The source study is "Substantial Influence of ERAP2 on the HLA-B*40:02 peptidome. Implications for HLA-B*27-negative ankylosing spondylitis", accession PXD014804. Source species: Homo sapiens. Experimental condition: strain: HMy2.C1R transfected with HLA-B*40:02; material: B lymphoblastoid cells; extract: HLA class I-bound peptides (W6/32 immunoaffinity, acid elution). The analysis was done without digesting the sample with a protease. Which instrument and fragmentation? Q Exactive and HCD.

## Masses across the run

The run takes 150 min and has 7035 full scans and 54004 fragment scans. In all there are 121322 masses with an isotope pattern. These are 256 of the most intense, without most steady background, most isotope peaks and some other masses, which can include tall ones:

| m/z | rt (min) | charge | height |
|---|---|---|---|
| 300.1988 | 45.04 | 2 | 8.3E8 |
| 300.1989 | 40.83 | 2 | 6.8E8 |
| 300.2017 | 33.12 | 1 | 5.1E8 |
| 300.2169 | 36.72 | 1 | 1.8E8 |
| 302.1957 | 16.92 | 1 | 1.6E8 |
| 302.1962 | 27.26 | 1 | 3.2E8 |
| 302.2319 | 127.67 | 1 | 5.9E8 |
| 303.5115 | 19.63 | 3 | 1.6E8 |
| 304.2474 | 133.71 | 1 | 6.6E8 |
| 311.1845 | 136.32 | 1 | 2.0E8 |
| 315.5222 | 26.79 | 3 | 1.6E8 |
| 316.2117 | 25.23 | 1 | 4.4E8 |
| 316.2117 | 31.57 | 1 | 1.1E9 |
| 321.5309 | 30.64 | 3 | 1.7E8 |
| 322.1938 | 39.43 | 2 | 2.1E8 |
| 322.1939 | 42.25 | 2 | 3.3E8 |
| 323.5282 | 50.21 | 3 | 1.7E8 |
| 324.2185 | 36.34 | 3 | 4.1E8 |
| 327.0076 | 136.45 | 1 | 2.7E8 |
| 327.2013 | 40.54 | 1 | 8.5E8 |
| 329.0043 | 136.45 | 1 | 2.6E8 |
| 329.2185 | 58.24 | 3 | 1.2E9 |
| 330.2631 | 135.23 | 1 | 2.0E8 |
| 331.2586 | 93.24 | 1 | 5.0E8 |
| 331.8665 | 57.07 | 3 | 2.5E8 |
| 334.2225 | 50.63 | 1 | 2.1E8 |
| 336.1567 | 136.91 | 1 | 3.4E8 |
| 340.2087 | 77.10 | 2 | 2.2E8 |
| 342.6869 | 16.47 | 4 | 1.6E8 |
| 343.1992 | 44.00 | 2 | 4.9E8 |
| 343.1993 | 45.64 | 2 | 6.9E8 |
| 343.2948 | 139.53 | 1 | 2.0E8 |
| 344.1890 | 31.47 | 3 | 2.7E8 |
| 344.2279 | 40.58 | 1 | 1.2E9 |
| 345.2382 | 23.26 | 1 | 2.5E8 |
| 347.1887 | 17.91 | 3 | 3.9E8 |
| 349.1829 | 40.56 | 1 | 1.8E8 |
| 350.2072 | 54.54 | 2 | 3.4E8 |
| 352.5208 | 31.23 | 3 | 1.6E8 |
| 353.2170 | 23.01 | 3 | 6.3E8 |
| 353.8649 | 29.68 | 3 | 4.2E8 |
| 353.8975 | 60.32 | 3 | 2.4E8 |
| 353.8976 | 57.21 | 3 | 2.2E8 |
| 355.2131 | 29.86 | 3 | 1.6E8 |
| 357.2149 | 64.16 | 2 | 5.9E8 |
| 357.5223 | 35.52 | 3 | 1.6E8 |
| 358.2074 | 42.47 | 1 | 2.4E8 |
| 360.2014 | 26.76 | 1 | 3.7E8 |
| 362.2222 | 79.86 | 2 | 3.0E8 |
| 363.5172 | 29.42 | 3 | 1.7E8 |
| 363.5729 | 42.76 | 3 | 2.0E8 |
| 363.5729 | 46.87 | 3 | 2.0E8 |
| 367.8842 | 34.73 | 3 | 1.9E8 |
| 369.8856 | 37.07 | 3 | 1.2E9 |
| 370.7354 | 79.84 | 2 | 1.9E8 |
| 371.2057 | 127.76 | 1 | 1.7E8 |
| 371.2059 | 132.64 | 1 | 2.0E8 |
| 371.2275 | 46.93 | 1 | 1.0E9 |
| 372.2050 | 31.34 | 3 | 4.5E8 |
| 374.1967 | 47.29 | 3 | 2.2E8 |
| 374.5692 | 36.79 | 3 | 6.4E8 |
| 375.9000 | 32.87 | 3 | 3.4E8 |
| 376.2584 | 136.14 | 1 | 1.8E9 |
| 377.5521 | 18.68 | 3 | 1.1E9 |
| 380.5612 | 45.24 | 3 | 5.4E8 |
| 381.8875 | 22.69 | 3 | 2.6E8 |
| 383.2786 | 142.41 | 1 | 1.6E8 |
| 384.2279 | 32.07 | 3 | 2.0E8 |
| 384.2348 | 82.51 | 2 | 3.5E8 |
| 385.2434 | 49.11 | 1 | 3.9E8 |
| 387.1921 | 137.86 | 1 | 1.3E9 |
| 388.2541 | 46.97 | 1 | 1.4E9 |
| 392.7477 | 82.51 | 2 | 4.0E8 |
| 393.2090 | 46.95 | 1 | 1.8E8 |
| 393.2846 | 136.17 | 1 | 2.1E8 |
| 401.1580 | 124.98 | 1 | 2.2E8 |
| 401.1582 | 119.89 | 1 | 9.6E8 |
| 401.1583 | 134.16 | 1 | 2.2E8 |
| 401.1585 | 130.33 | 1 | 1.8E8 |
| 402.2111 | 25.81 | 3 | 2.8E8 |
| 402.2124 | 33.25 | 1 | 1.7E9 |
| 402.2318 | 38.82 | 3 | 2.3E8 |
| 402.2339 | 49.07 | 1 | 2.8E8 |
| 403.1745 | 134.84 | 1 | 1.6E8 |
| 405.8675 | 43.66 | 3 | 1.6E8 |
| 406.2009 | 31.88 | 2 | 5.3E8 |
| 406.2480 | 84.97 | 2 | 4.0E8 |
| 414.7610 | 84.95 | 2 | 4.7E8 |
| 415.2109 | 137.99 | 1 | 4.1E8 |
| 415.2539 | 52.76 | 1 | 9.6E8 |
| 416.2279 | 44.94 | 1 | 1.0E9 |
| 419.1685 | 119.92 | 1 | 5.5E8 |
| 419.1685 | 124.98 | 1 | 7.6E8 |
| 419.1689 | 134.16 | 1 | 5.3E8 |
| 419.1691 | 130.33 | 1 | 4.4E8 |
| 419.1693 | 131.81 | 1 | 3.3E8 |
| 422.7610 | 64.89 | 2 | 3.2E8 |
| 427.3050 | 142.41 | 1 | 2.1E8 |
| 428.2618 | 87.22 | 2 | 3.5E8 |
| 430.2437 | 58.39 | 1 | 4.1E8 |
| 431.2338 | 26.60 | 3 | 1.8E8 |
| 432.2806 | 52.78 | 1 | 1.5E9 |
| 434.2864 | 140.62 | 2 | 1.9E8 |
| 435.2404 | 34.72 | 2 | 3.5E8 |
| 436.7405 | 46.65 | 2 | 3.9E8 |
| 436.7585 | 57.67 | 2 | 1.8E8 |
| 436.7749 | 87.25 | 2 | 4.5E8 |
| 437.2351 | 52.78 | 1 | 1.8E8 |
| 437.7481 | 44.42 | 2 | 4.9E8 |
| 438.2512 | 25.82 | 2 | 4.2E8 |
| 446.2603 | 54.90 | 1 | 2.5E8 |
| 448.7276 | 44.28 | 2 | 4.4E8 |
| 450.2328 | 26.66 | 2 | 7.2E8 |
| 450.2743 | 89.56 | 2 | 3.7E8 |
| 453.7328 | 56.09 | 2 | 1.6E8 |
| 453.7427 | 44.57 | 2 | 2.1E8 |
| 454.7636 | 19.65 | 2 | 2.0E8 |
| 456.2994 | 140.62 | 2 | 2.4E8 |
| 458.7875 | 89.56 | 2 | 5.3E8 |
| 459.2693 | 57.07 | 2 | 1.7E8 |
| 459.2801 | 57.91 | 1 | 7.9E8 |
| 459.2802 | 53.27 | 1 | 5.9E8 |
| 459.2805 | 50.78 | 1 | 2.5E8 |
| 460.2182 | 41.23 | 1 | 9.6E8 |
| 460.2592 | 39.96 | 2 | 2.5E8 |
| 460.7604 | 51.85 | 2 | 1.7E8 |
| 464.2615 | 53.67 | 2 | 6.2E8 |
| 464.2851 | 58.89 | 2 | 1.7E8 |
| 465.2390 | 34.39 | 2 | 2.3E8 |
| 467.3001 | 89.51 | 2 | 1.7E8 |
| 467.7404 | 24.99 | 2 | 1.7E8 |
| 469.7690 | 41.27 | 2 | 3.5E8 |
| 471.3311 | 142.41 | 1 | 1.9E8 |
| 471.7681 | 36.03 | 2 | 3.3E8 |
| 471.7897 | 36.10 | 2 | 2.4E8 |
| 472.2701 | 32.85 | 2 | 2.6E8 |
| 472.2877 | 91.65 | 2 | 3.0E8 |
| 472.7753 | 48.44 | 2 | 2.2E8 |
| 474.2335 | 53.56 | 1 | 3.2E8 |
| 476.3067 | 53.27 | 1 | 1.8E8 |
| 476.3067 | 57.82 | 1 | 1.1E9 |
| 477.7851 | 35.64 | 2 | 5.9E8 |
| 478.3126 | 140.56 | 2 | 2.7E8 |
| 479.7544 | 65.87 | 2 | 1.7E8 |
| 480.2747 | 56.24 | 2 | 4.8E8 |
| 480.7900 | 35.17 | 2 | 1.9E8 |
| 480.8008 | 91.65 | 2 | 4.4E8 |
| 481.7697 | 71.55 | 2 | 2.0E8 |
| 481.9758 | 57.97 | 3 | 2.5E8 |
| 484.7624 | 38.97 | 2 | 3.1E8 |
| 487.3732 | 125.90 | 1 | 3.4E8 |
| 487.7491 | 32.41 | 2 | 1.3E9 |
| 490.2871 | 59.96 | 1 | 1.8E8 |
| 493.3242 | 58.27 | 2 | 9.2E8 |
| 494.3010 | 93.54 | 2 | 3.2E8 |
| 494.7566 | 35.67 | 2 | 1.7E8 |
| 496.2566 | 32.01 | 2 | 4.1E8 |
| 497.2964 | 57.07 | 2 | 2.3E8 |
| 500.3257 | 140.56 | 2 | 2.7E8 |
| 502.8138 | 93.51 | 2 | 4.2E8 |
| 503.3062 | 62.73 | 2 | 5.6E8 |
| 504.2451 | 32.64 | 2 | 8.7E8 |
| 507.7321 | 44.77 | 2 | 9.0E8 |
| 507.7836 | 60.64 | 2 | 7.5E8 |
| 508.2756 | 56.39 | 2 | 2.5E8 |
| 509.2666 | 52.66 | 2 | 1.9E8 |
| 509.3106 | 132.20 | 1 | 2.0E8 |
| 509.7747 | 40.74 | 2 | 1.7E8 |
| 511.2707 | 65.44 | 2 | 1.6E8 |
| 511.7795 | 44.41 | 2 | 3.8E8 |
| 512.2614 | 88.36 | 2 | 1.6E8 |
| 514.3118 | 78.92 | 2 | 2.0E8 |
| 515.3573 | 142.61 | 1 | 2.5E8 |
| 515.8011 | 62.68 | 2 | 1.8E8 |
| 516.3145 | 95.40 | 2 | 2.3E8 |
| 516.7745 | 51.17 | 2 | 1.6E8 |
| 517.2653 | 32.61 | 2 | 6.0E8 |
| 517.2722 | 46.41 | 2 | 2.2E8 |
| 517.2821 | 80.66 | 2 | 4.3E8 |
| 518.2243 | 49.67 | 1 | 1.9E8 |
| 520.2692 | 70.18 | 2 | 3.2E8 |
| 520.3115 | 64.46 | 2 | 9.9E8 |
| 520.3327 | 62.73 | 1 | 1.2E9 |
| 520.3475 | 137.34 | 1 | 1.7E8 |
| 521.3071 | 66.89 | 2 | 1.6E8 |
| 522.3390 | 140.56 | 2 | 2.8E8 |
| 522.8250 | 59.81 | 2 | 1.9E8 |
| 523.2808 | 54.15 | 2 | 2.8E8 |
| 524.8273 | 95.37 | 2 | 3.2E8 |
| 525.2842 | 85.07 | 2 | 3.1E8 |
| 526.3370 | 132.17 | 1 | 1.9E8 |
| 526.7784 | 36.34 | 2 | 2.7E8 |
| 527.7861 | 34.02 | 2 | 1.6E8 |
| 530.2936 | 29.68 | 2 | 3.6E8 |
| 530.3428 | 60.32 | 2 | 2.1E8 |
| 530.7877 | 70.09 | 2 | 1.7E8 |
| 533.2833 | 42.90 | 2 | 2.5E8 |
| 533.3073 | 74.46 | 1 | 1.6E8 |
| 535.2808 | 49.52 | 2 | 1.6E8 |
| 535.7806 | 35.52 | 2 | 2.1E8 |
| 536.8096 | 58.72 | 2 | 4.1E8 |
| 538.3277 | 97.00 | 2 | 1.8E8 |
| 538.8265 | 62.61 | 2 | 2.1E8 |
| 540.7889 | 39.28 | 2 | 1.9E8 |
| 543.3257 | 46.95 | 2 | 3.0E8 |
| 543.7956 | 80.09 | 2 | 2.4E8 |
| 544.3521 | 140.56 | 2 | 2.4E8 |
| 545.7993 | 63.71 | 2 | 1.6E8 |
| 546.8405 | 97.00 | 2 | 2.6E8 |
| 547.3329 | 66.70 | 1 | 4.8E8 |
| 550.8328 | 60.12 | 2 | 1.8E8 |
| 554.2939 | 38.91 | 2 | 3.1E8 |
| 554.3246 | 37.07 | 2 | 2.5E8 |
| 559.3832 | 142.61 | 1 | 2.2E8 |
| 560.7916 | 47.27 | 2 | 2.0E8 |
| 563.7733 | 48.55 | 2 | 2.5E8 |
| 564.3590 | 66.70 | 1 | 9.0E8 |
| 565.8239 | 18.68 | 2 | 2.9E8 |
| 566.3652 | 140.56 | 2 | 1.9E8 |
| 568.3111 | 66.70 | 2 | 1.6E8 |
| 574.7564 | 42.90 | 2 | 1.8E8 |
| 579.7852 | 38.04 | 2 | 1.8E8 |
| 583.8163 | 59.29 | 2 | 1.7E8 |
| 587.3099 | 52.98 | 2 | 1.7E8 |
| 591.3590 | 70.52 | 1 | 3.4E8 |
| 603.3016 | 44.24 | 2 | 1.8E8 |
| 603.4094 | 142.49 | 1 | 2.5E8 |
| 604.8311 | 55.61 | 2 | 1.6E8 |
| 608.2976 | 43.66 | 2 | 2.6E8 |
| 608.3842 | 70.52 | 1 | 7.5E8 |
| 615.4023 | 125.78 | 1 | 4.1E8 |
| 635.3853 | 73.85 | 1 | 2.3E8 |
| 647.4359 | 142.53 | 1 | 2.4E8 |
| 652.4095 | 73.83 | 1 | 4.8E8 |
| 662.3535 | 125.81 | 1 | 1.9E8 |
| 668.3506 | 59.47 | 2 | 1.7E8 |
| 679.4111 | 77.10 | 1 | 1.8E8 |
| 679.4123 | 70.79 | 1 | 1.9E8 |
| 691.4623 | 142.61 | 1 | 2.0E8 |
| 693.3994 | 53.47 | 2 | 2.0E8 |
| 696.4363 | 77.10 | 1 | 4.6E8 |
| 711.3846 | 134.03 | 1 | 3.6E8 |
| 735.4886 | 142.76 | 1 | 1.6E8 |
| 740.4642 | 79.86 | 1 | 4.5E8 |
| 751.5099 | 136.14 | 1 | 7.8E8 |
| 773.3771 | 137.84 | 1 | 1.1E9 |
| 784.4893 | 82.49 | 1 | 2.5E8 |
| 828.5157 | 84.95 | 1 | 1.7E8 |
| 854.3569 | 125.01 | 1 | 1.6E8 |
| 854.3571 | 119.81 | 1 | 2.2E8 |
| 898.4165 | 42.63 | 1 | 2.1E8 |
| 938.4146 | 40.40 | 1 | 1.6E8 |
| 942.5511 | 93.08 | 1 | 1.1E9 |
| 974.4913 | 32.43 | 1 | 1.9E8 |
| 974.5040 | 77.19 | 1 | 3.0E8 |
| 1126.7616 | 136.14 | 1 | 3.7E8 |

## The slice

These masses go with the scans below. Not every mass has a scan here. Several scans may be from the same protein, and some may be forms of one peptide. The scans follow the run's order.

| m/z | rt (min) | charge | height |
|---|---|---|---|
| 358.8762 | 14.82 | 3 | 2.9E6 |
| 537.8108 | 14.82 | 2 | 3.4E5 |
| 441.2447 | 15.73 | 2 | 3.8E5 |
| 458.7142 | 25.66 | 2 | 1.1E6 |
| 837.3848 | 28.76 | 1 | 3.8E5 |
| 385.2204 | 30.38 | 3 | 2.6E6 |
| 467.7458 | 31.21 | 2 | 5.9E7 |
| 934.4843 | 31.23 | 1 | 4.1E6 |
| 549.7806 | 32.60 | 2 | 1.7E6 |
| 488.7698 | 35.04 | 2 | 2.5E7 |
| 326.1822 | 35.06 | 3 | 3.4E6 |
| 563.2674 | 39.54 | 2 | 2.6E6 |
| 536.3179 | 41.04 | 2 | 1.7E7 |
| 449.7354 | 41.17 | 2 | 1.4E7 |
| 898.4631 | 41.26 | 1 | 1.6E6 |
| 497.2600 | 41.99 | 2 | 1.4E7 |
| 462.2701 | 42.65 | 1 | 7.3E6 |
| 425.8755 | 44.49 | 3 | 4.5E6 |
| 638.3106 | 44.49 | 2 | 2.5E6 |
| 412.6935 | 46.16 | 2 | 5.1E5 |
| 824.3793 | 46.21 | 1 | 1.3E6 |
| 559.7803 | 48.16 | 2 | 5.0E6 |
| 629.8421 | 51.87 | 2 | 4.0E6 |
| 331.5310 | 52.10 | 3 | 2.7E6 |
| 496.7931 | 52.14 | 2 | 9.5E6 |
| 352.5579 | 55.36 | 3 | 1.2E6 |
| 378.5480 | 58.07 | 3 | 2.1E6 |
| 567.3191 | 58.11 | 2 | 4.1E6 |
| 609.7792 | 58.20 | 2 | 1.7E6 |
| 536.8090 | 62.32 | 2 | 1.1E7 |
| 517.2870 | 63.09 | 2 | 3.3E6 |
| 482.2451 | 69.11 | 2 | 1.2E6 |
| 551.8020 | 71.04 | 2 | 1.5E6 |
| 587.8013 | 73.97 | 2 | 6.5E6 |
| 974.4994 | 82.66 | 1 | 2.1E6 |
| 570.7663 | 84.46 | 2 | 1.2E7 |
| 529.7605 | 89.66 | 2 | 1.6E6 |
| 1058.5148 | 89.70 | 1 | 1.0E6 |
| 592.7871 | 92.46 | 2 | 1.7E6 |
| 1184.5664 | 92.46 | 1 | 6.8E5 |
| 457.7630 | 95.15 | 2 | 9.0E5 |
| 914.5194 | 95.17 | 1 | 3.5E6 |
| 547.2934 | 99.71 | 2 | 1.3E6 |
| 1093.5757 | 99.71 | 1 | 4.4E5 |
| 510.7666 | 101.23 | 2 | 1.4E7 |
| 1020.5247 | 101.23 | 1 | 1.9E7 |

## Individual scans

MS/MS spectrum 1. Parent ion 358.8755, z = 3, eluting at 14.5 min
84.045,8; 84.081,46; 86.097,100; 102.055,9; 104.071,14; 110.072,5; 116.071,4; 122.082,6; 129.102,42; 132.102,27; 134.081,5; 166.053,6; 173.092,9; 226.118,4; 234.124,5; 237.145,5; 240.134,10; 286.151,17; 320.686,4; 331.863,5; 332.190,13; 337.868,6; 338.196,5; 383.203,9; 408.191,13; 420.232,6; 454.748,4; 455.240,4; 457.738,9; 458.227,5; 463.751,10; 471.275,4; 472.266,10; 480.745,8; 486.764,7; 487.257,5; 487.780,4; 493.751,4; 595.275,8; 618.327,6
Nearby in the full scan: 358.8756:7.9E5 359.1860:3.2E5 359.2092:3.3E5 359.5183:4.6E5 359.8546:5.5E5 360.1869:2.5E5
Suggested sequence: KEKEKVNSL, 60%
Peak labels: 86.10 imm(L/I), 84.08 imm(K-NH3), 132.10 y1, 463.75 b8-NH3++, 472.27 b8++, 240.13 b2-H2O, 102.06 imm(E), 84.05 imm(E-H2O), 420.23 b7-NH3++

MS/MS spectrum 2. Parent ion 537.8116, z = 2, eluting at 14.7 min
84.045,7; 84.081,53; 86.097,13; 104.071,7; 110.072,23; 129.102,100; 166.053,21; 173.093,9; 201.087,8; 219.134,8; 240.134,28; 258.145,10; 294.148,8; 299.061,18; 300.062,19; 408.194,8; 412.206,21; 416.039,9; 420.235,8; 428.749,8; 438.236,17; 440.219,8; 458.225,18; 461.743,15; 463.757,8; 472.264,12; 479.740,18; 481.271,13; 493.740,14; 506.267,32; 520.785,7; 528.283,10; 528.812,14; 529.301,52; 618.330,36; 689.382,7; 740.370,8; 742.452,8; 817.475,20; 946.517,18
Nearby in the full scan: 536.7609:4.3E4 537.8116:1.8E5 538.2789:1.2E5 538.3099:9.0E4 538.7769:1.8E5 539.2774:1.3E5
Suggested sequence: KEKEKVNSL, 99%
Peak labels: 84.08 imm(K-NH3), 529.30 precursor-NH3++, 240.13 b2-H2O, 817.48 y7, 946.52 y8, 528.81 precursor-H2O++, 86.10 imm(L/I), 472.26 b8++, 258.15 b2, 219.13 y2, 742.45 b6, 463.76 b8-NH3++, 428.75 b7++, 420.24 b7-NH3++, 689.38 y6, 84.05 imm(E-H2O)

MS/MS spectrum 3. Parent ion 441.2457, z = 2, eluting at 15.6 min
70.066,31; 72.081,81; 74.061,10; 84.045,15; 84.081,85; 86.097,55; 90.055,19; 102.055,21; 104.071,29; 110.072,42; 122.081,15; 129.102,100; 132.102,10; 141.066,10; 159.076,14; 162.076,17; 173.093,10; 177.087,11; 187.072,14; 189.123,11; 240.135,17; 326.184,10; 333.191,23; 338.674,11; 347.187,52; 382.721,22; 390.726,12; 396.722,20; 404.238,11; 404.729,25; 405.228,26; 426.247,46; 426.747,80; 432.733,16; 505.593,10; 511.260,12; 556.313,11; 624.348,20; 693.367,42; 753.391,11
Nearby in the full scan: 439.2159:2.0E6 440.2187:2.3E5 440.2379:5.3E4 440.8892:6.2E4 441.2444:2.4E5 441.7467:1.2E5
Suggested sequence: KEIGQHVA, 99%
Peak labels: 84.08 imm(K-NH3), 72.08 imm(V), 86.10 imm(L/I), 347.19 b6++, 110.07 imm(H), 693.37 b6, 102.06 imm(E), 624.35 y6, 396.72 b7++, 90.06 y1, 240.14 b2-H2O, 432.73 precursor-NH3++, 84.05 imm(E-H2O), 511.26 y5, 556.31 b5, 338.67 b6-NH3++, 189.12 y2, 753.39 y7, 326.18 y3

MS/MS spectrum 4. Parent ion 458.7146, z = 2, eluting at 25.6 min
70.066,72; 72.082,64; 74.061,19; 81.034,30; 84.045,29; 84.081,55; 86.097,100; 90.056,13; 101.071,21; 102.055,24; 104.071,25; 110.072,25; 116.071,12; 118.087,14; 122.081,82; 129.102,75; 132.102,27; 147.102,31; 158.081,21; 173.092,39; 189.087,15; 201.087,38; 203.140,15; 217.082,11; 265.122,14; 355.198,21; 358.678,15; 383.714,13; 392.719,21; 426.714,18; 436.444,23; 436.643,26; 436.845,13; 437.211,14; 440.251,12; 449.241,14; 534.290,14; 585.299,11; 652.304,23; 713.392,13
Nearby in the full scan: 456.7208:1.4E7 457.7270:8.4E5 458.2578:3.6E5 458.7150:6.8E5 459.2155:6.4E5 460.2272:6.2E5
Suggested sequence: HEAVSQM(+15.99)V, 60%
Peak labels: 72.08 imm(V), 84.05 imm(E-H2O), 110.07 imm(H), 102.06 imm(E), 652.30 b6, 101.07 imm(Q), 426.71 precursor-CH4SO++, 118.09 y1, 437.21 b4, 265.12 y2

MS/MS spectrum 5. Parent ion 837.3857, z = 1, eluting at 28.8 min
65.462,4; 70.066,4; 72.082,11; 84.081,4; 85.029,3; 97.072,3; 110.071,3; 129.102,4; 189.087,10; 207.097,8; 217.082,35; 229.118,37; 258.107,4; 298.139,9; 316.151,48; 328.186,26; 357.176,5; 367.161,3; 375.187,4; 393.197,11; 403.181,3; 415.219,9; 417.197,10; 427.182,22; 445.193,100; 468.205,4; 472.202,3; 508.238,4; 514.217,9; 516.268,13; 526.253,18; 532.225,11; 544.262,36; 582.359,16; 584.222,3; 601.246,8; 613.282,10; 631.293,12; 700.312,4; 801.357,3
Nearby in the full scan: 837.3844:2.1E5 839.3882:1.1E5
Suggested sequence: SEVEVSST, 99%
Peak labels: 445.19 b4, 316.15 b3, 229.12 internal EV, 544.26 b5, 217.08 b2, 328.19 internal VEV, 427.18 b4-H2O, 526.25 b5-H2O, 516.27 a5, 631.29 b6, 72.08 imm(V), 393.20 y4, 613.28 b6-H2O, 417.20 a4, 189.09 a2, 415.22 internal VEVS, 207.10 y2, 700.31 b7-H2O, 375.19 y4-H2O, 403.18 internal EVSS

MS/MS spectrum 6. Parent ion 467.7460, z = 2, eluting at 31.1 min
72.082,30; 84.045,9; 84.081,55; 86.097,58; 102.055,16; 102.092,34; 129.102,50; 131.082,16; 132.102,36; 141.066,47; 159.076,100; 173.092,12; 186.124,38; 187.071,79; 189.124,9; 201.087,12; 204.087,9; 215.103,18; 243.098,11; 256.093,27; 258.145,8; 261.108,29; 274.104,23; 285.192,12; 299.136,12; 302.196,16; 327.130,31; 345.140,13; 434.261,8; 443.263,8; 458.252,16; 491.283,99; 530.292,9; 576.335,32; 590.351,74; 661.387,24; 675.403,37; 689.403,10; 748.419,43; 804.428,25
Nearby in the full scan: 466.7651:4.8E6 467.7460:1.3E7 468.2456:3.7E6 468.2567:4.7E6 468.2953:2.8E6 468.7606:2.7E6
Suggested sequence: GESAVGKSSL, 99%
Peak labels: 159.08 a2, 491.28 y5, 187.07 b2, 590.35 y6, 86.10 imm(L/I), 84.08 imm(K-NH3), 748.42 y8, 186.12 internal GK, 132.10 y1, 327.13 b4-H2O, 72.08 imm(V), 256.09 b3-H2O, 661.39 y7, 274.10 b3, 102.06 imm(E), 345.14 b4, 285.19 internal VGK, 84.05 imm(E-H2O), 434.26 y4, 258.15 internal SAV

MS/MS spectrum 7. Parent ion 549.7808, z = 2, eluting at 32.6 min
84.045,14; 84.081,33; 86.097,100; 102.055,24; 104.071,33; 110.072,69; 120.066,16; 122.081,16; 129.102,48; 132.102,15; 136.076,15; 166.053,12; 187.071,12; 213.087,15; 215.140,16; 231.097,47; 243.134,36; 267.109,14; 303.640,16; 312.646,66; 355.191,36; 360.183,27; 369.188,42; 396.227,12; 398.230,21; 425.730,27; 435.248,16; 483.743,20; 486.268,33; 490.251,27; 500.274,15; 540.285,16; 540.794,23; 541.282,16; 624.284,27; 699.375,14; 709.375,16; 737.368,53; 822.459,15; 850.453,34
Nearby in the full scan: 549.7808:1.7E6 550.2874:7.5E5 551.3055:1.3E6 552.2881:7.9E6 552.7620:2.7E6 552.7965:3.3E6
Suggested sequence: REHNSILET, 98%
Peak labels: 86.10 imm(L/I), 110.07 imm(H), 312.65 b5++, 737.37 b6, 231.10 y2-H2O, 369.19 b6++, 243.13 internal LE, 850.45 b7, 360.18 b6-H2O++, 490.25 b8++, 425.73 b7++, 624.28 b5, 102.06 y1-H2O, 303.64 b5-H2O++, 120.07 y1, 709.38 a6, 215.14 internal LE-CO, 822.46 a7, 267.11 internal EH, 84.05 imm(E-H2O)

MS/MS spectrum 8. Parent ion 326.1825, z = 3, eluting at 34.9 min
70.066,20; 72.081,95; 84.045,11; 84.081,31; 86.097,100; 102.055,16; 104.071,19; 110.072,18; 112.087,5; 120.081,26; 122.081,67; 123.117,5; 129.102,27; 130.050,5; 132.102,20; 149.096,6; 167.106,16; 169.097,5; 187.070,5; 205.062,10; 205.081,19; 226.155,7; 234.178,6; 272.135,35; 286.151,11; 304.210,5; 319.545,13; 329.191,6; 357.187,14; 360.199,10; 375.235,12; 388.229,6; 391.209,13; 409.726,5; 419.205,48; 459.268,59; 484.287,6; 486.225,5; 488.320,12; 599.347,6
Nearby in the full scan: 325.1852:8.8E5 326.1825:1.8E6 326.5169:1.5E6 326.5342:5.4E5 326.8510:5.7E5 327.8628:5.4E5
Suggested sequence: RDFVARNV, 99%
Peak labels: 72.08 imm(V), 459.27 y4, 419.21 b3, 272.14 b2, 120.08 imm(F), 391.21 a3, 286.15 b5-H2O++, 388.23 y3, 112.09 imm(R-NH3)

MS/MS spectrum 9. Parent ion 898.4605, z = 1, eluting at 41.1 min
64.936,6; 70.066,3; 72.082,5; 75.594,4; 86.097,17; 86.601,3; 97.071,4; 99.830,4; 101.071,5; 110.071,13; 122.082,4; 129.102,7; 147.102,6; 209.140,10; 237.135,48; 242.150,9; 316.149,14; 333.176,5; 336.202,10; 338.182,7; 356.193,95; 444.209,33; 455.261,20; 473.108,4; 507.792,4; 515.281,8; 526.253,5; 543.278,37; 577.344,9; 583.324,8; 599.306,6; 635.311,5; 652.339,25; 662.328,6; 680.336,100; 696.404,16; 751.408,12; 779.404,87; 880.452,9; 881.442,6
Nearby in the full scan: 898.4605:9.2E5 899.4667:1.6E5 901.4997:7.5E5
Suggested sequence: SDIQVHVT, 99%
Peak labels: 680.34 b6, 356.19 y3, 779.40 b7, 237.14 internal VH, 543.28 b5, 444.21 b4, 652.34 a6, 455.26 y4, 86.10 imm(L/I), 696.40 y6, 316.15 b3, 110.07 imm(H), 751.41 a7, 336.20 internal VHV, 209.14 internal VH-CO, 242.15 internal IQ, 880.45 precursor-H2O, 515.28 a5, 583.32 y5, 338.18 y3-H2O, 662.33 b6-H2O, 881.44 precursor-NH3, 526.25 b5-NH3, 101.07 imm(Q), 72.08 imm(V)

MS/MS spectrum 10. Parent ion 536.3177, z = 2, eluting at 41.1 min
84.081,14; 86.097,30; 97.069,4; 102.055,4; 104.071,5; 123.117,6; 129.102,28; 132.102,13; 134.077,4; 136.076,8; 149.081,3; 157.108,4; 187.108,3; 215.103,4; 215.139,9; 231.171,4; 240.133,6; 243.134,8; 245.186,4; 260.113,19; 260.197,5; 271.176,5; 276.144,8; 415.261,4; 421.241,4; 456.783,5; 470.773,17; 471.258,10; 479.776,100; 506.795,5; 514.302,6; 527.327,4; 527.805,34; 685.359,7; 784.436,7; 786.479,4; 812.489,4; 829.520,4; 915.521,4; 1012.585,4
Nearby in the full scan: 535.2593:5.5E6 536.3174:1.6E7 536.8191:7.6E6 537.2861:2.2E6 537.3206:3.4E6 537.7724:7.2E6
Suggested sequence: REVQTAVRL, 99%
Peak labels: 527.81 precursor-NH3++, 86.10 imm(L/I), 470.77 b8++, 132.10 y1, 685.36 b6, 784.44 b7, 271.18 y2-NH3, 915.52 y8, 102.06 imm(E), 786.48 y7

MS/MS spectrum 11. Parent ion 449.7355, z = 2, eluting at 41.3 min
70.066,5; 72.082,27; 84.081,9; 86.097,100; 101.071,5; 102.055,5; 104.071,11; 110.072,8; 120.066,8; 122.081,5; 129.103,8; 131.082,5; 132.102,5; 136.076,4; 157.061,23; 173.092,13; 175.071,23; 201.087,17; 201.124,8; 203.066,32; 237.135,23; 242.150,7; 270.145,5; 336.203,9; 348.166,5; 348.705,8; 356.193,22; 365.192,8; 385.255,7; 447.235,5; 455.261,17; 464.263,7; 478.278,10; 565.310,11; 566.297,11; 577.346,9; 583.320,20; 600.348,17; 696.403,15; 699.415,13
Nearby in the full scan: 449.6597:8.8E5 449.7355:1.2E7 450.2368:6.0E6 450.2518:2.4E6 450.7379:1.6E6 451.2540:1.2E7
Same neutral mass as scan 9, in a different charge state and at about the same time. Shared peaks include that scan's y3, y4, y5 and y6.
Suggested sequence: SDIQVHVT, 99%
Peak labels: 86.10 imm(L/I), 203.07 b2, 72.08 imm(V), 175.07 a2, 237.14 internal VH, 356.19 y3, 583.32 y5, 455.26 y4, 696.40 y6, 566.30 y5-NH3, 565.31 y5-H2O, 478.28 internal IQVH, 336.20 internal VHV, 348.71 y6++, 365.19 internal QVH, 120.07 y1, 201.12 y2-H2O, 110.07 imm(H), 242.15 internal IQ, 464.26 internal QVHV, 102.06 y1-H2O, 101.07 imm(Q)

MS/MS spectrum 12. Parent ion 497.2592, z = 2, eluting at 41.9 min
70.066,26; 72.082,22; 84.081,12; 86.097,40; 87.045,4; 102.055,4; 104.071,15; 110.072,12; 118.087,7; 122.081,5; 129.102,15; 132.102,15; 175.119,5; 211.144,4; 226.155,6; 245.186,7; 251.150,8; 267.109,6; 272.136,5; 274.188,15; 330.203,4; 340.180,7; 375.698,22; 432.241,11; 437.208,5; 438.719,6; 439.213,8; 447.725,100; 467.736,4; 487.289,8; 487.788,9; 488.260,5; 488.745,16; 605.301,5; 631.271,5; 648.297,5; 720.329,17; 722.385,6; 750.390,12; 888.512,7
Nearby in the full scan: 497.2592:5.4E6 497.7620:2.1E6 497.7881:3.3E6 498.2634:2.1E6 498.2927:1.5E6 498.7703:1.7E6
Suggested sequence: RDFSVDRV, 95%
Peak labels: 72.08 imm(V), 720.33 b6, 488.75 precursor-NH3++, 274.19 y2, 118.09 y1, 722.39 y6, 438.72 b7++, 272.14 b2, 488.26 precursor-H2O++, 605.30 b5

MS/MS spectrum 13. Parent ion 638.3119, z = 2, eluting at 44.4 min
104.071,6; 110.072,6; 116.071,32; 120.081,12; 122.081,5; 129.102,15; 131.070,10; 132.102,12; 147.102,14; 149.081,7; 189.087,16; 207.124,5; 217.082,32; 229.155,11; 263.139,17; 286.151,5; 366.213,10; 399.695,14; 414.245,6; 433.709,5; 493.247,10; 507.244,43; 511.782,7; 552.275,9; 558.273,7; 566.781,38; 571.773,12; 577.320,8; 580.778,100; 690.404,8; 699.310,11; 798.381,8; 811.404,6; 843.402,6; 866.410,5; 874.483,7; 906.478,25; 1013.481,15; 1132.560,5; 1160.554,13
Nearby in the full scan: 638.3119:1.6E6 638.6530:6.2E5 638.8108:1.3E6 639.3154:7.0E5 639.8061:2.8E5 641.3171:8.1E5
Suggested sequence: REKHGEEFFP, 98%
Peak labels: 580.78 b9++, 507.24 b8++, 116.07 y1, 263.14 y2, 1013.48 b8, 1160.55 b9, 571.77 b9-H2O++, 120.08 imm(F), 110.07 imm(H), 414.25 b3, 866.41 b7, 433.71 b7++, 286.15 b2, 1132.56 a9

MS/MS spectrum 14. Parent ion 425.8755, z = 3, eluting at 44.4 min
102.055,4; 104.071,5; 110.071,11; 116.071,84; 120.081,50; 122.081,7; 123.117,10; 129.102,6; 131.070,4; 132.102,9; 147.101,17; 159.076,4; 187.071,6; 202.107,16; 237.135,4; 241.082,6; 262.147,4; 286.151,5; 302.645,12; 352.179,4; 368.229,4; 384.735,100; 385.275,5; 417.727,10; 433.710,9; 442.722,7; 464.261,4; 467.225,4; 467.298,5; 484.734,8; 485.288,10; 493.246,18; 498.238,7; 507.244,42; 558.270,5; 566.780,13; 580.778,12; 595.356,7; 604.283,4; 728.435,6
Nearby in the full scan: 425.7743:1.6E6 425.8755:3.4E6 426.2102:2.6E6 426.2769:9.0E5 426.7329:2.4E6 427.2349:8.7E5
Same neutral mass as scan 13, in a different charge state and at about the same time. The peaks in common include scan 13's b2, b7++, b8++, b9++ and y1.
Suggested sequence: REKHGEEFFP, 90%
Peak labels: 116.07 y1, 120.08 imm(F), 507.24 b8++, 580.78 b9++, 110.07 imm(H), 433.71 b7++, 498.24 b8-H2O++, 187.07 internal GE, 286.15 b2, 102.06 imm(E), 159.08 internal GE-CO

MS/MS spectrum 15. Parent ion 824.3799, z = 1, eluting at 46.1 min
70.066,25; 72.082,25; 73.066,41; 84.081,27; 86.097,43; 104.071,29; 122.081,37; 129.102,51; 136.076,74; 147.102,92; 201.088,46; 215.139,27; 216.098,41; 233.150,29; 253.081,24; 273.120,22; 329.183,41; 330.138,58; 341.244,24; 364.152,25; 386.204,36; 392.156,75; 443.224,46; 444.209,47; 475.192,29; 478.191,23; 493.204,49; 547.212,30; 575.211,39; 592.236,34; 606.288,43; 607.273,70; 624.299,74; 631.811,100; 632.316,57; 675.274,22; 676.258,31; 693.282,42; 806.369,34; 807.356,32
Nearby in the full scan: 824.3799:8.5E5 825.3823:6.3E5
Suggested sequence: AEYGGNTL, 99%
Peak labels: 392.16 internal YGGN, 136.08 imm(Y), 624.30 y6, 607.27 y6-NH3, 330.14 internal GGNT, 444.21 y5-NH3, 443.22 y5-H2O, 201.09 b2, 86.10 imm(L/I), 606.29 y6-H2O, 693.28 b7, 216.10 internal NT, 329.18 y3-H2O, 575.21 b6-NH3, 386.20 y4-H2O, 592.24 b6, 806.37 precursor-H2O, 807.36 precursor-NH3, 676.26 b7-NH3, 233.15 y2, 215.14 y2-H2O, 364.15 b3, 478.19 b5, 273.12 internal GNT, 675.27 b7-H2O

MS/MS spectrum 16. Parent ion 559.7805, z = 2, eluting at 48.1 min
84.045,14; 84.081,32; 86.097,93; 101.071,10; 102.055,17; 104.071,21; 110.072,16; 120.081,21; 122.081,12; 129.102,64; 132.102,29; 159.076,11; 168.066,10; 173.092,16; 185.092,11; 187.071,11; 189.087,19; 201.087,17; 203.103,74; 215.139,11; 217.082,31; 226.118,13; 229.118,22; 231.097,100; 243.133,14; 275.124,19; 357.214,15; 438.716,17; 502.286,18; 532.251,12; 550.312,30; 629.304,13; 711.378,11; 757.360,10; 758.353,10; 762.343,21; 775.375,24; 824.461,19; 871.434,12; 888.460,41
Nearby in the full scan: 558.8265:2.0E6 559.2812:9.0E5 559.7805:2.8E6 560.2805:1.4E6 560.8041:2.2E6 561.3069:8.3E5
Suggested sequence: TEIDRM(+15.99)PQL, 99%
Peak labels: 231.10 b2, 86.10 imm(L/I), 203.10 a2, 888.46 y7, 132.10 y1, 775.38 y6, 229.12 internal ID, 762.34 b6, 824.46 y7-CH4SO, 102.06 imm(E), 357.21 y3, 84.05 imm(E-H2O), 243.13 y2-NH3, 226.12 internal PQ, 532.25 internal IDRM(+15.99), 871.43 y7-NH3, 711.38 y6-CH4SO, 101.07 imm(Q), 758.35 y6-NH3, 757.36 y6-H2O

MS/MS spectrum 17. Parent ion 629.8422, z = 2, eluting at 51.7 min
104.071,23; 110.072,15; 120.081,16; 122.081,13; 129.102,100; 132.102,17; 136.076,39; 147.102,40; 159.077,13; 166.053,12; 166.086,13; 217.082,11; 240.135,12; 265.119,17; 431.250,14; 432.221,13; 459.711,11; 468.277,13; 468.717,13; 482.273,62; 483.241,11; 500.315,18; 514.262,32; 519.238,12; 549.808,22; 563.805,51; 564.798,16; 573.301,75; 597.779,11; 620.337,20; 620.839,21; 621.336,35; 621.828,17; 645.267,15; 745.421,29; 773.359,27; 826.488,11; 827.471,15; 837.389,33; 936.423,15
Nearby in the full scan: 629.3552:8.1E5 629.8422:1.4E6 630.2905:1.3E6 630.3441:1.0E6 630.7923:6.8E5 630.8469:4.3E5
Suggested sequence: REIDTLNERL, 60%
Peak labels: 621.34 precursor-NH3++, 514.26 b4, 745.42 y6, 620.84 precursor-H2O++, 132.10 y1

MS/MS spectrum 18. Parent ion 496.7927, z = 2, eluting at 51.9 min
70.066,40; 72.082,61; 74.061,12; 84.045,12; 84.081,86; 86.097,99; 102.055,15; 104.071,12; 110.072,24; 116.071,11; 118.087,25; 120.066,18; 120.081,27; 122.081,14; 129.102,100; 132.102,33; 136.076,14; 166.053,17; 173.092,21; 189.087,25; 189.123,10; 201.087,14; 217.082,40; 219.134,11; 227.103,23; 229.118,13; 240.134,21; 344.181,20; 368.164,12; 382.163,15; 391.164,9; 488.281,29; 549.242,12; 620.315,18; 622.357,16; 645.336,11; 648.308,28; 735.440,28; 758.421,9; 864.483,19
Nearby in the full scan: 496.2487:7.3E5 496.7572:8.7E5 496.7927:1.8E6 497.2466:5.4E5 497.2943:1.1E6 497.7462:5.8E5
Suggested sequence: KELGKFTGL, 90% / KELGKAFIS, 5%
Peak labels (first sequence): 86.10 imm(L/I), 84.08 imm(K-NH3), 132.10 y1, 488.28 precursor-NH3++, 735.44 y7, 120.08 imm(F), 240.13 b2-H2O, 864.48 y8, 622.36 y6, 102.06 imm(E), 84.05 imm(E-H2O), 74.06 imm(T), 189.12 y2

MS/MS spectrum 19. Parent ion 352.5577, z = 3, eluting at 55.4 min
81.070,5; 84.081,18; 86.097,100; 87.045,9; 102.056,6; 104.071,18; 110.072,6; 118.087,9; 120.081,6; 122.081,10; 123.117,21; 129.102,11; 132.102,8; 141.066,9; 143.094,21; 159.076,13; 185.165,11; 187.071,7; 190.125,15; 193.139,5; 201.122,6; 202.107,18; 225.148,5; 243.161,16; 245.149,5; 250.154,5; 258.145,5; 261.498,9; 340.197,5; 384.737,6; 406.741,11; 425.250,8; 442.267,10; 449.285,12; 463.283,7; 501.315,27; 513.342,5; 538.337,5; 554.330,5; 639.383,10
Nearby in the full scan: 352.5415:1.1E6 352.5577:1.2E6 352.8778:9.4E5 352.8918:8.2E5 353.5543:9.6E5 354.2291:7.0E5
Suggested sequence: KEALLGRVAV, 90% / KEAIIRINV, 10%
Peak labels (first sequence): 86.10 imm(L/I), 501.32 y5, 84.08 imm(K-NH3), 442.27 b4, 118.09 y1, 102.06 imm(E), 384.74 b7++, 258.15 b2

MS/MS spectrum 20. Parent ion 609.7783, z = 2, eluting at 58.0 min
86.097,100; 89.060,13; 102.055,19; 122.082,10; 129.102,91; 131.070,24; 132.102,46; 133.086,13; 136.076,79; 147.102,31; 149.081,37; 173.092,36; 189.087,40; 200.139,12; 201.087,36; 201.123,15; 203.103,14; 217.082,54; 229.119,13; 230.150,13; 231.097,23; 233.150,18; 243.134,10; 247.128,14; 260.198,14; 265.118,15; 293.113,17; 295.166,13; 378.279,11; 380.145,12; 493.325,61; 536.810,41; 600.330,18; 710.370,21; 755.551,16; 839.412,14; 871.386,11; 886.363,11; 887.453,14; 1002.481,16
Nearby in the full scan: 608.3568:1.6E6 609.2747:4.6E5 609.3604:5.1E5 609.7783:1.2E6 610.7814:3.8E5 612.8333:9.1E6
Suggested sequence: SEYESEAKYL, 99%
Peak labels: 86.10 imm(L/I), 136.08 imm(Y), 217.08 b2, 132.10 y1, 189.09 a2, 710.37 y6, 102.06 imm(E), 1002.48 y8, 839.41 y7, 295.17 y2, 380.15 b3

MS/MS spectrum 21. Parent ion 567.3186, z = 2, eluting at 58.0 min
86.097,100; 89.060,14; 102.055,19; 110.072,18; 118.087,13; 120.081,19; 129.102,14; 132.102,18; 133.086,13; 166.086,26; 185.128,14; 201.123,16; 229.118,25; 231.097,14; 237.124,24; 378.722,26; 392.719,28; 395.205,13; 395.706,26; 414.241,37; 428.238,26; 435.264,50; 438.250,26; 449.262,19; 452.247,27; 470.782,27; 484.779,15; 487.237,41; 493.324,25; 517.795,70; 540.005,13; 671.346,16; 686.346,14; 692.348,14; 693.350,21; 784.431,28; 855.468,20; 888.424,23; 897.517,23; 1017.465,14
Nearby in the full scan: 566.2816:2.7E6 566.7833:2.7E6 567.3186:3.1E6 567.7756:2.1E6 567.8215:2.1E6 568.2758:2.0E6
Suggested sequence: REKQEILAF, 99%
Peak labels: 86.10 imm(L/I), 784.43 b6, 392.72 b6++, 166.09 y1, 237.12 y2, 897.52 b7, 120.08 imm(F), 102.06 imm(E), 449.26 b7++, 671.35 b5, 484.78 b8++

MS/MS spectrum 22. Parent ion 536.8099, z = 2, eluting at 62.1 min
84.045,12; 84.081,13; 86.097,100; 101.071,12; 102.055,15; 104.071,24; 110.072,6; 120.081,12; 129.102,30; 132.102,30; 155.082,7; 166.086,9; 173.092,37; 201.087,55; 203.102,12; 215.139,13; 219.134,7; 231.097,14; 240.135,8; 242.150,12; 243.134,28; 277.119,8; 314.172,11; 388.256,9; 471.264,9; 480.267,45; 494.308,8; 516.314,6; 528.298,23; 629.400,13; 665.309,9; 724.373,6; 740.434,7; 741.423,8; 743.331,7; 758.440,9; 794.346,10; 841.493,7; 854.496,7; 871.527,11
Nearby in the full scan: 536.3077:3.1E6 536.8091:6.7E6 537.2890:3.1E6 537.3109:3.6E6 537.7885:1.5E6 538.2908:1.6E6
Suggested sequence: READRLLSL, 55% / ADRERILSL, 25%
Peak labels (first sequence): 86.10 imm(L/I), 132.10 y1, 528.30 precursor-NH3++, 102.06 imm(E), 84.05 imm(E-H2O), 471.26 b8++, 854.50 b7, 219.13 y2, 724.37 b6-NH3

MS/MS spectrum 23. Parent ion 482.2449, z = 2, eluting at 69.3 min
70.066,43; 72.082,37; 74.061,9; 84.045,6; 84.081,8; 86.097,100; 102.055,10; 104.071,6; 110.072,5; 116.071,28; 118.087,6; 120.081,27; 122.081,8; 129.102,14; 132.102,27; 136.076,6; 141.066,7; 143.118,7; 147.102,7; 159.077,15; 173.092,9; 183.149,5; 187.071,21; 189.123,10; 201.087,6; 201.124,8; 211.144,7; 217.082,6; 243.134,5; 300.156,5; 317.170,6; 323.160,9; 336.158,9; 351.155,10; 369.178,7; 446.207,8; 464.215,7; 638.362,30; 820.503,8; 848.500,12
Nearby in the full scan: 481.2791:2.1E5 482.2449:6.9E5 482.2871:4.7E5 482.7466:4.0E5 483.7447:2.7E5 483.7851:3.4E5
Suggested sequence: GEISIQM(+15.99)GI, 99%
Peak labels: 86.10 imm(L/I), 132.10 y1, 187.07 b2, 159.08 a2, 189.12 y2, 102.06 imm(E), 336.16 y3, 446.21 y4-H2O, 369.18 b4-H2O, 464.22 y4, 84.05 imm(E-H2O), 300.16 b3

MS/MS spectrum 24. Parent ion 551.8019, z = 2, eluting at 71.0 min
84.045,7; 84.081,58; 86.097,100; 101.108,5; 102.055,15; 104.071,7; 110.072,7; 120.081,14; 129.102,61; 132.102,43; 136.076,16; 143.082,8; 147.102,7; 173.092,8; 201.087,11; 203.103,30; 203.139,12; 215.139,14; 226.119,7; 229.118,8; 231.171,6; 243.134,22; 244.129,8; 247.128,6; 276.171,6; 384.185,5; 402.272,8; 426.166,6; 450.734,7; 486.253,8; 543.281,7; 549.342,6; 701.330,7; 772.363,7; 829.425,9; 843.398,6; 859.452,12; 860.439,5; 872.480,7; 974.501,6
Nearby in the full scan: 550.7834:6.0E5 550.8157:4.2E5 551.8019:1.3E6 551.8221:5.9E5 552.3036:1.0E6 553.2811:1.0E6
Suggested sequence: KDYFFKAAL, 99%
Peak labels: 86.10 imm(L/I), 84.08 imm(K-NH3), 132.10 y1, 136.08 imm(Y), 120.08 imm(F), 203.14 y2, 829.43 b6, 402.27 y4, 244.13 b2, 486.25 b8++, 143.08 internal AA, 226.12 b2-H2O, 701.33 b5, 450.73 b7++, 974.50 y8, 276.17 internal FK, 426.17 internal DYF, 549.34 y5, 101.11 a1

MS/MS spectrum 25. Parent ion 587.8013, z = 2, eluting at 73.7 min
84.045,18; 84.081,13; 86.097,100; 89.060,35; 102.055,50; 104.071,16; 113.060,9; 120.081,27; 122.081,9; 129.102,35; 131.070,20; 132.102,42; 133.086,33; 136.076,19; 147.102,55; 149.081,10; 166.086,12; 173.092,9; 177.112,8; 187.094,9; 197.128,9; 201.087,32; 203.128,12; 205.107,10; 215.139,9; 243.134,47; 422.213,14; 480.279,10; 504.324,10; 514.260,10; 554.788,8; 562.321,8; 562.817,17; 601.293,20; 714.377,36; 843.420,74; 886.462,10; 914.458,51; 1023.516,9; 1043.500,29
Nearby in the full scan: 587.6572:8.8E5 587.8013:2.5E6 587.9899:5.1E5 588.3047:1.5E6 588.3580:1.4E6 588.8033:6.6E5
Suggested sequence: RELDSIEAEL, 99%
Peak labels: 86.10 imm(L/I), 843.42 b7, 914.46 b8, 102.06 imm(E), 243.13 y2-H2O, 132.10 y1, 714.38 b6, 201.09 internal EA, 1043.50 b9, 601.29 b5, 84.05 imm(E-H2O), 422.21 b7++, 886.46 a8, 514.26 b4, 173.09 internal EA-CO

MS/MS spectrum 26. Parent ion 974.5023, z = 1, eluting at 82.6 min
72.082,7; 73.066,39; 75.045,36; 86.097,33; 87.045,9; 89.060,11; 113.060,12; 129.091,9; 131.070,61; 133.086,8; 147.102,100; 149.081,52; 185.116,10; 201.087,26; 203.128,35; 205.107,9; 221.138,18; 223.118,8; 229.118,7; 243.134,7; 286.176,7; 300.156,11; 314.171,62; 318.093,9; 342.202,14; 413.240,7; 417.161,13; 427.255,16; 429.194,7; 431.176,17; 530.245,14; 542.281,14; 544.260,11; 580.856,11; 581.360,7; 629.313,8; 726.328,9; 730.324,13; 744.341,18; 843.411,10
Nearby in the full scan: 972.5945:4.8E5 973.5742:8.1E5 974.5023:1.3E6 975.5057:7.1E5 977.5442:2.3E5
Suggested sequence: AEILDSDVL, 99%
Peak labels: 314.17 b3, 86.10 imm(L/I), 201.09 b2, 744.34 b7, 431.18 internal LDSD, 427.26 b4, 542.28 b5, 342.20 internal ILD, 530.25 y5-H2O, 417.16 internal DSDV, 843.41 b8, 318.09 internal DSD, 726.33 b7-H2O, 629.31 b6, 72.08 imm(V), 286.18 a3

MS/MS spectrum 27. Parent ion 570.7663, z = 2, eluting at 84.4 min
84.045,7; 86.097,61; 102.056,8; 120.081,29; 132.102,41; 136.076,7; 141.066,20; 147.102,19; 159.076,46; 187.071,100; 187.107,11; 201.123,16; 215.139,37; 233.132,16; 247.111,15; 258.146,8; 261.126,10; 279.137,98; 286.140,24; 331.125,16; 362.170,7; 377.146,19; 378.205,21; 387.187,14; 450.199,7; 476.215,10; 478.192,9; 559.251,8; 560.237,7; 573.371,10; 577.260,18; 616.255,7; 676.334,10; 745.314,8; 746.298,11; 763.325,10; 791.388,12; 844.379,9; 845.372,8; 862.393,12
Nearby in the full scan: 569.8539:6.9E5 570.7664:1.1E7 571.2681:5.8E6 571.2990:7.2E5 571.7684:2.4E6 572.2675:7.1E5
Suggested sequence: GEVTNDFVM(+15.99)L, 99%
Peak labels: 187.07 b2, 279.14 y2, 86.10 imm(L/I), 159.08 a2, 132.10 y1, 215.14 y2-CH4SO, 120.08 imm(F), 286.14 b3, 378.21 y3, 377.15 internal NDF, 201.12 internal VT, 331.13 internal TND, 247.11 internal VM(+15.99), 387.19 b4, 791.39 y7-CH4SO, 862.39 b8, 746.30 b7-NH3, 763.33 b7, 476.22 internal NDFV, 261.13 y2-H2O, 478.19 internal TNDF, 844.38 b8-H2O, 258.15 a3, 745.31 b7-H2O, 102.06 imm(E), 845.37 b8-NH3, 362.17 internal DFV, 616.26 b6, 84.05 imm(E-H2O)

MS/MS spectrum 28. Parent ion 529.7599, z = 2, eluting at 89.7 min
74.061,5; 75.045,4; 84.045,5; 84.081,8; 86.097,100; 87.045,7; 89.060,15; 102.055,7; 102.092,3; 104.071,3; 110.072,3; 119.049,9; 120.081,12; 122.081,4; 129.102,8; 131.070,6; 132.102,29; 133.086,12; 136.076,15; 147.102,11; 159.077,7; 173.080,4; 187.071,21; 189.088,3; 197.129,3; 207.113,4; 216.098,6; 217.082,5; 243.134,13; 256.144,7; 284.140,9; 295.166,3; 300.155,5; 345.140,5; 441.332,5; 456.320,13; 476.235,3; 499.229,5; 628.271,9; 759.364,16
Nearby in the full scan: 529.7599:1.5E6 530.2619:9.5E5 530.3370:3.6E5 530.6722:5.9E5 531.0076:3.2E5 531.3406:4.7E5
Suggested sequence: GEIPWSQEL, 98%
Peak labels: 86.10 imm(L/I), 132.10 y1, 187.07 b2, 759.36 y6, 243.13 y2-H2O, 284.14 internal PW, 628.27 internal PWSQE, 102.06 imm(E), 159.08 a2, 256.14 internal PW-CO, 216.10 internal SQ, 300.16 b3, 499.23 internal PWSQ, 84.05 imm(E-H2O), 345.14 internal SQE, 476.24 y4

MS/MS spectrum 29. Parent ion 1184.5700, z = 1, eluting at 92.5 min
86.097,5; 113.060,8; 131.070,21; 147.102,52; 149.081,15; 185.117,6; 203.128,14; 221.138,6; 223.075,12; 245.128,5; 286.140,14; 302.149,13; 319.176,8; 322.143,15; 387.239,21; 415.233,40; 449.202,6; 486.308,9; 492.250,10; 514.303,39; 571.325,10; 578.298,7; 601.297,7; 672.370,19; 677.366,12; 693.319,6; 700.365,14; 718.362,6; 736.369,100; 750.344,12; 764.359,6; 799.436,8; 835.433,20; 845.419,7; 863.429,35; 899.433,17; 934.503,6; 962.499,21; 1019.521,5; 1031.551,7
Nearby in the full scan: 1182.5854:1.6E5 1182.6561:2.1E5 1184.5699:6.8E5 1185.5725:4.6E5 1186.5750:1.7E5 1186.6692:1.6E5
Suggested sequence: GEVYPFGIVGM(+15.99), 99%
Peak labels: 736.37 y7, 415.23 internal PFGI, 514.30 internal PFGIV, 863.43 b8, 962.50 b9, 835.43 a8, 672.37 y7-CH4SO, 899.43 y8, 322.14 y3, 286.14 b3, 302.15 internal PFG, 750.34 b7, 223.08 y2, 571.33 internal PFGIVG, 492.25 y5, 845.42 b8-H2O, 934.50 a9, 693.32 b6, 449.20 b4, 86.10 imm(L/I), 245.13 internal PF, 1019.52 b10

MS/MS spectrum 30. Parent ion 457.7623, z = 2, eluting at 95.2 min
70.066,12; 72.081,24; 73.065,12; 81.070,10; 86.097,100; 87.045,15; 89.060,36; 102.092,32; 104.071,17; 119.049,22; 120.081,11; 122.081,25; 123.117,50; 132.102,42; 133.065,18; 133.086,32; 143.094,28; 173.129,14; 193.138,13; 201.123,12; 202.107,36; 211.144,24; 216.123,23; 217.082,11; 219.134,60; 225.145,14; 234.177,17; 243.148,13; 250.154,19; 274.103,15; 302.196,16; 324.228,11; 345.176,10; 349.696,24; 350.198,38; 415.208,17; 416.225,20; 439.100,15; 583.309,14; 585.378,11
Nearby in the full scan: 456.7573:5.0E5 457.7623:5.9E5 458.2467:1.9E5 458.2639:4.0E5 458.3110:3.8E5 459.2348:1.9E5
Suggested sequence: SEGVPLISL, 99%
Peak labels: 86.10 imm(L/I), 219.13 y2, 132.10 y1, 72.08 imm(V), 274.10 b3, 583.31 b6, 201.12 y2-H2O, 70.07 imm(P), 217.08 b2, 324.23 internal PLI

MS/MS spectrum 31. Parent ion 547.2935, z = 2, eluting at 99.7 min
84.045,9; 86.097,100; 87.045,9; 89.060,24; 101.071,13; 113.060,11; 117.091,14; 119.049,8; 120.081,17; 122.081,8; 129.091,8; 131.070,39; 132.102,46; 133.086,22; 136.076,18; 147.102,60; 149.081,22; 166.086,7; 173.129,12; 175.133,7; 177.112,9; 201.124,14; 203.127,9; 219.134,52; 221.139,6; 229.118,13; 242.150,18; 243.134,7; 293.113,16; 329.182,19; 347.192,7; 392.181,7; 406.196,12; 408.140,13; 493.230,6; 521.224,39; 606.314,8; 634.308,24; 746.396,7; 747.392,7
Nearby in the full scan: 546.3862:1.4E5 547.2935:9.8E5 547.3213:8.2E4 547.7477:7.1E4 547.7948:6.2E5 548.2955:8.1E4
Suggested sequence: LDYEIIQSL, 99%
Peak labels: 86.10 imm(L/I), 219.13 y2, 132.10 y1, 521.22 b4, 634.31 b5, 329.18 y3-H2O, 242.15 internal IQ, 136.08 imm(Y), 293.11 internal YE, 201.12 a2, 408.14 internal DYE, 101.07 imm(Q), 229.12 b2, 406.20 internal YEI, 84.05 imm(E-H2O), 606.31 a5, 392.18 b3, 747.39 b6, 243.13 internal EI, 347.19 y3, 493.23 a4

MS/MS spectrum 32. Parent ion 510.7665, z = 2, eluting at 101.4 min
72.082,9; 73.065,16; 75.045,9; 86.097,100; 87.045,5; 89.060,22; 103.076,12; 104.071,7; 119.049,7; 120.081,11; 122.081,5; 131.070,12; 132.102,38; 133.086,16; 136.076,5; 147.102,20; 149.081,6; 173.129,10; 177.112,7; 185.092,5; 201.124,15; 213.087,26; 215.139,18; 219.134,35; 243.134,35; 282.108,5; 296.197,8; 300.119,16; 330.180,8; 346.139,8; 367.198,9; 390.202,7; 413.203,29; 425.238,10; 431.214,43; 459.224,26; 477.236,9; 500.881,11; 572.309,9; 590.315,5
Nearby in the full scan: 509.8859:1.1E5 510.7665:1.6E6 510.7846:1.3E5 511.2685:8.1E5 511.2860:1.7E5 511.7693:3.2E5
Suggested sequence: IEFSIPDSL, 99%
Peak labels: 86.10 imm(L/I), 431.21 y4, 132.10 y1, 219.13 y2, 243.13 b2, 413.20 y4-H2O, 459.22 b4-H2O, 213.09 internal PD, 215.14 a2, 300.12 internal PDS, 201.12 y2-H2O, 120.08 imm(F), 477.24 b4, 572.31 b5-H2O, 390.20 b3, 590.32 b5, 282.11 internal PDS-H2O, 185.09 internal PD-CO

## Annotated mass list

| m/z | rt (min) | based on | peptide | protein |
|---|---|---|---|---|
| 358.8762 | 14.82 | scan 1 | KEKEKVNSL (uncertain) | GOLGA3, if the peptide is right |
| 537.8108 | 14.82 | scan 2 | KEKEKVNSL | GOLGA3 |
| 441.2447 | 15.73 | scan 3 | KEIGQHVA | PAOX |
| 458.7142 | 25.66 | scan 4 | HEAVSQM(+15.99)V (uncertain) | KIF2A, if the peptide is right |
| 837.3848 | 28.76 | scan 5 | SEVEVSST | RANBP2 (or a close relative) |
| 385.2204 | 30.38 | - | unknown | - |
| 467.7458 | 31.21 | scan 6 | GESAVGKSSL | RAB5A (or a close relative) |
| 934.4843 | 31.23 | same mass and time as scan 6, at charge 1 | GESAVGKSSL | RAB5A (or a close relative) |
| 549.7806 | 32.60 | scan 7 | REHNSILET | GOLGA3 |
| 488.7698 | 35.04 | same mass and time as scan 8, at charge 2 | RDFVARNV | PEG10 |
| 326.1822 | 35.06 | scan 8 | RDFVARNV | PEG10 |
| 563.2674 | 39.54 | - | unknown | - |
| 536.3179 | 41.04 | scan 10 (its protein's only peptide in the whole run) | REVQTAVRL | H2BC26 (or a close relative) (rests on one peptide) |
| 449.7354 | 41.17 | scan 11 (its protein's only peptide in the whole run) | SDIQVHVT | ZC3HC1 (rests on one peptide) |
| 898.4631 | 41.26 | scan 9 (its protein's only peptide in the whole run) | SDIQVHVT | ZC3HC1 (rests on one peptide) |
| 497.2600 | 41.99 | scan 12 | RDFSVDRV | PEG10 |
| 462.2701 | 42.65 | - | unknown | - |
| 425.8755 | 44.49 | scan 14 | REKHGEEFFP | SYF2 |
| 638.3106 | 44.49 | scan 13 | REKHGEEFFP | SYF2 |
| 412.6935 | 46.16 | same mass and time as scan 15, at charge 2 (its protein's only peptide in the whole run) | AEYGGNTL | HECTD4 (rests on one peptide) |
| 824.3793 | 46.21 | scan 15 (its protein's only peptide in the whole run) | AEYGGNTL | HECTD4 (rests on one peptide) |
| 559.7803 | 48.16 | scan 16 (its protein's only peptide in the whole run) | TEIDRM(+15.99)PQL | COG7 (rests on one peptide) |
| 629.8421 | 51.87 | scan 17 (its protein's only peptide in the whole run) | REIDTLNERL (uncertain) | WDR37, if the peptide is right (rests on one peptide) |
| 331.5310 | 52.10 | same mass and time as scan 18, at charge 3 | KELGKFTGL | DDX54 |
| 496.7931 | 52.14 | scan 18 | KELGKFTGL | DDX54 |
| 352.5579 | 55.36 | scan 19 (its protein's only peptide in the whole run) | KEALLGRVAV | ARHGDIA (rests on one peptide) |
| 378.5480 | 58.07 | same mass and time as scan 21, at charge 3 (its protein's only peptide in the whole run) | REKQEILAF | INTS1 (rests on one peptide) |
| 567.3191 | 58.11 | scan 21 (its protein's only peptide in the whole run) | REKQEILAF | INTS1 (rests on one peptide) |
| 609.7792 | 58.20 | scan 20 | SEYESEAKYL | HAUS1 |
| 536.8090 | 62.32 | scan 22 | READRLLSL (uncertain) | PAOX, if the peptide is right |
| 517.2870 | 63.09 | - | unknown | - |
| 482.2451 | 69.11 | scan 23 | GEISIQM(+15.99)GI | TNPO1 |
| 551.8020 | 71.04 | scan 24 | KDYFFKAAL | NAPA (or a close relative) |
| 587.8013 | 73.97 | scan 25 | RELDSIEAEL | HAUS1 |
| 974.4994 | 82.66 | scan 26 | AEILDSDVL | TNPO1 |
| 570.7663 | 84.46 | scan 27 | GEVTNDFVM(+15.99)L | RPL3 |
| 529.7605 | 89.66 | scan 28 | GEIPWSQEL | PDPK1 |
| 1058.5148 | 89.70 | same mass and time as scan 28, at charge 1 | GEIPWSQEL | PDPK1 |
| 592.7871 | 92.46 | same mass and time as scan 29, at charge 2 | GEVYPFGIVGM(+15.99) | CSDE1 |
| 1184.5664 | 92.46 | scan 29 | GEVYPFGIVGM(+15.99) | CSDE1 |
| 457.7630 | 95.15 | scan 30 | SEGVPLISL | SZT2 |
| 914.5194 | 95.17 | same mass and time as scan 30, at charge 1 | SEGVPLISL | SZT2 |
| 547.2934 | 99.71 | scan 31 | LDYEIIQSL | NAT10 |
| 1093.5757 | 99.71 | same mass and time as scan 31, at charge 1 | LDYEIIQSL | NAT10 |
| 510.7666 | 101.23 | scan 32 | IEFSIPDSL | AK2 |
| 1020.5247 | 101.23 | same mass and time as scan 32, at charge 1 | IEFSIPDSL | AK2 |

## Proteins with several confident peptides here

- Scans 2 and 7: 2 peptides of Golgin subfamily A member 3 (GOLGA3, Q08378). These scans cover residues 1132-1140 and 1183-1191 of its 1498 residues. Scan 1 may belong here too.
- Scans 8 and 12: 2 peptides of Retrotransposon-derived protein PEG10 (PEG10, Q86TG7). These scans cover residues 109-116 and 559-566 of its 708 residues.
- Scans 20 and 25: 2 peptides of HAUS augmin-like complex subunit 1 (HAUS1, Q96CS2). These scans cover residues 63-72 and 260-269 of its 278 residues.
- Scans 23 and 26: 2 peptides of Transportin-1 (TNPO1, Q92973). These scans cover residues 168-176 and 741-749 of its 898 residues.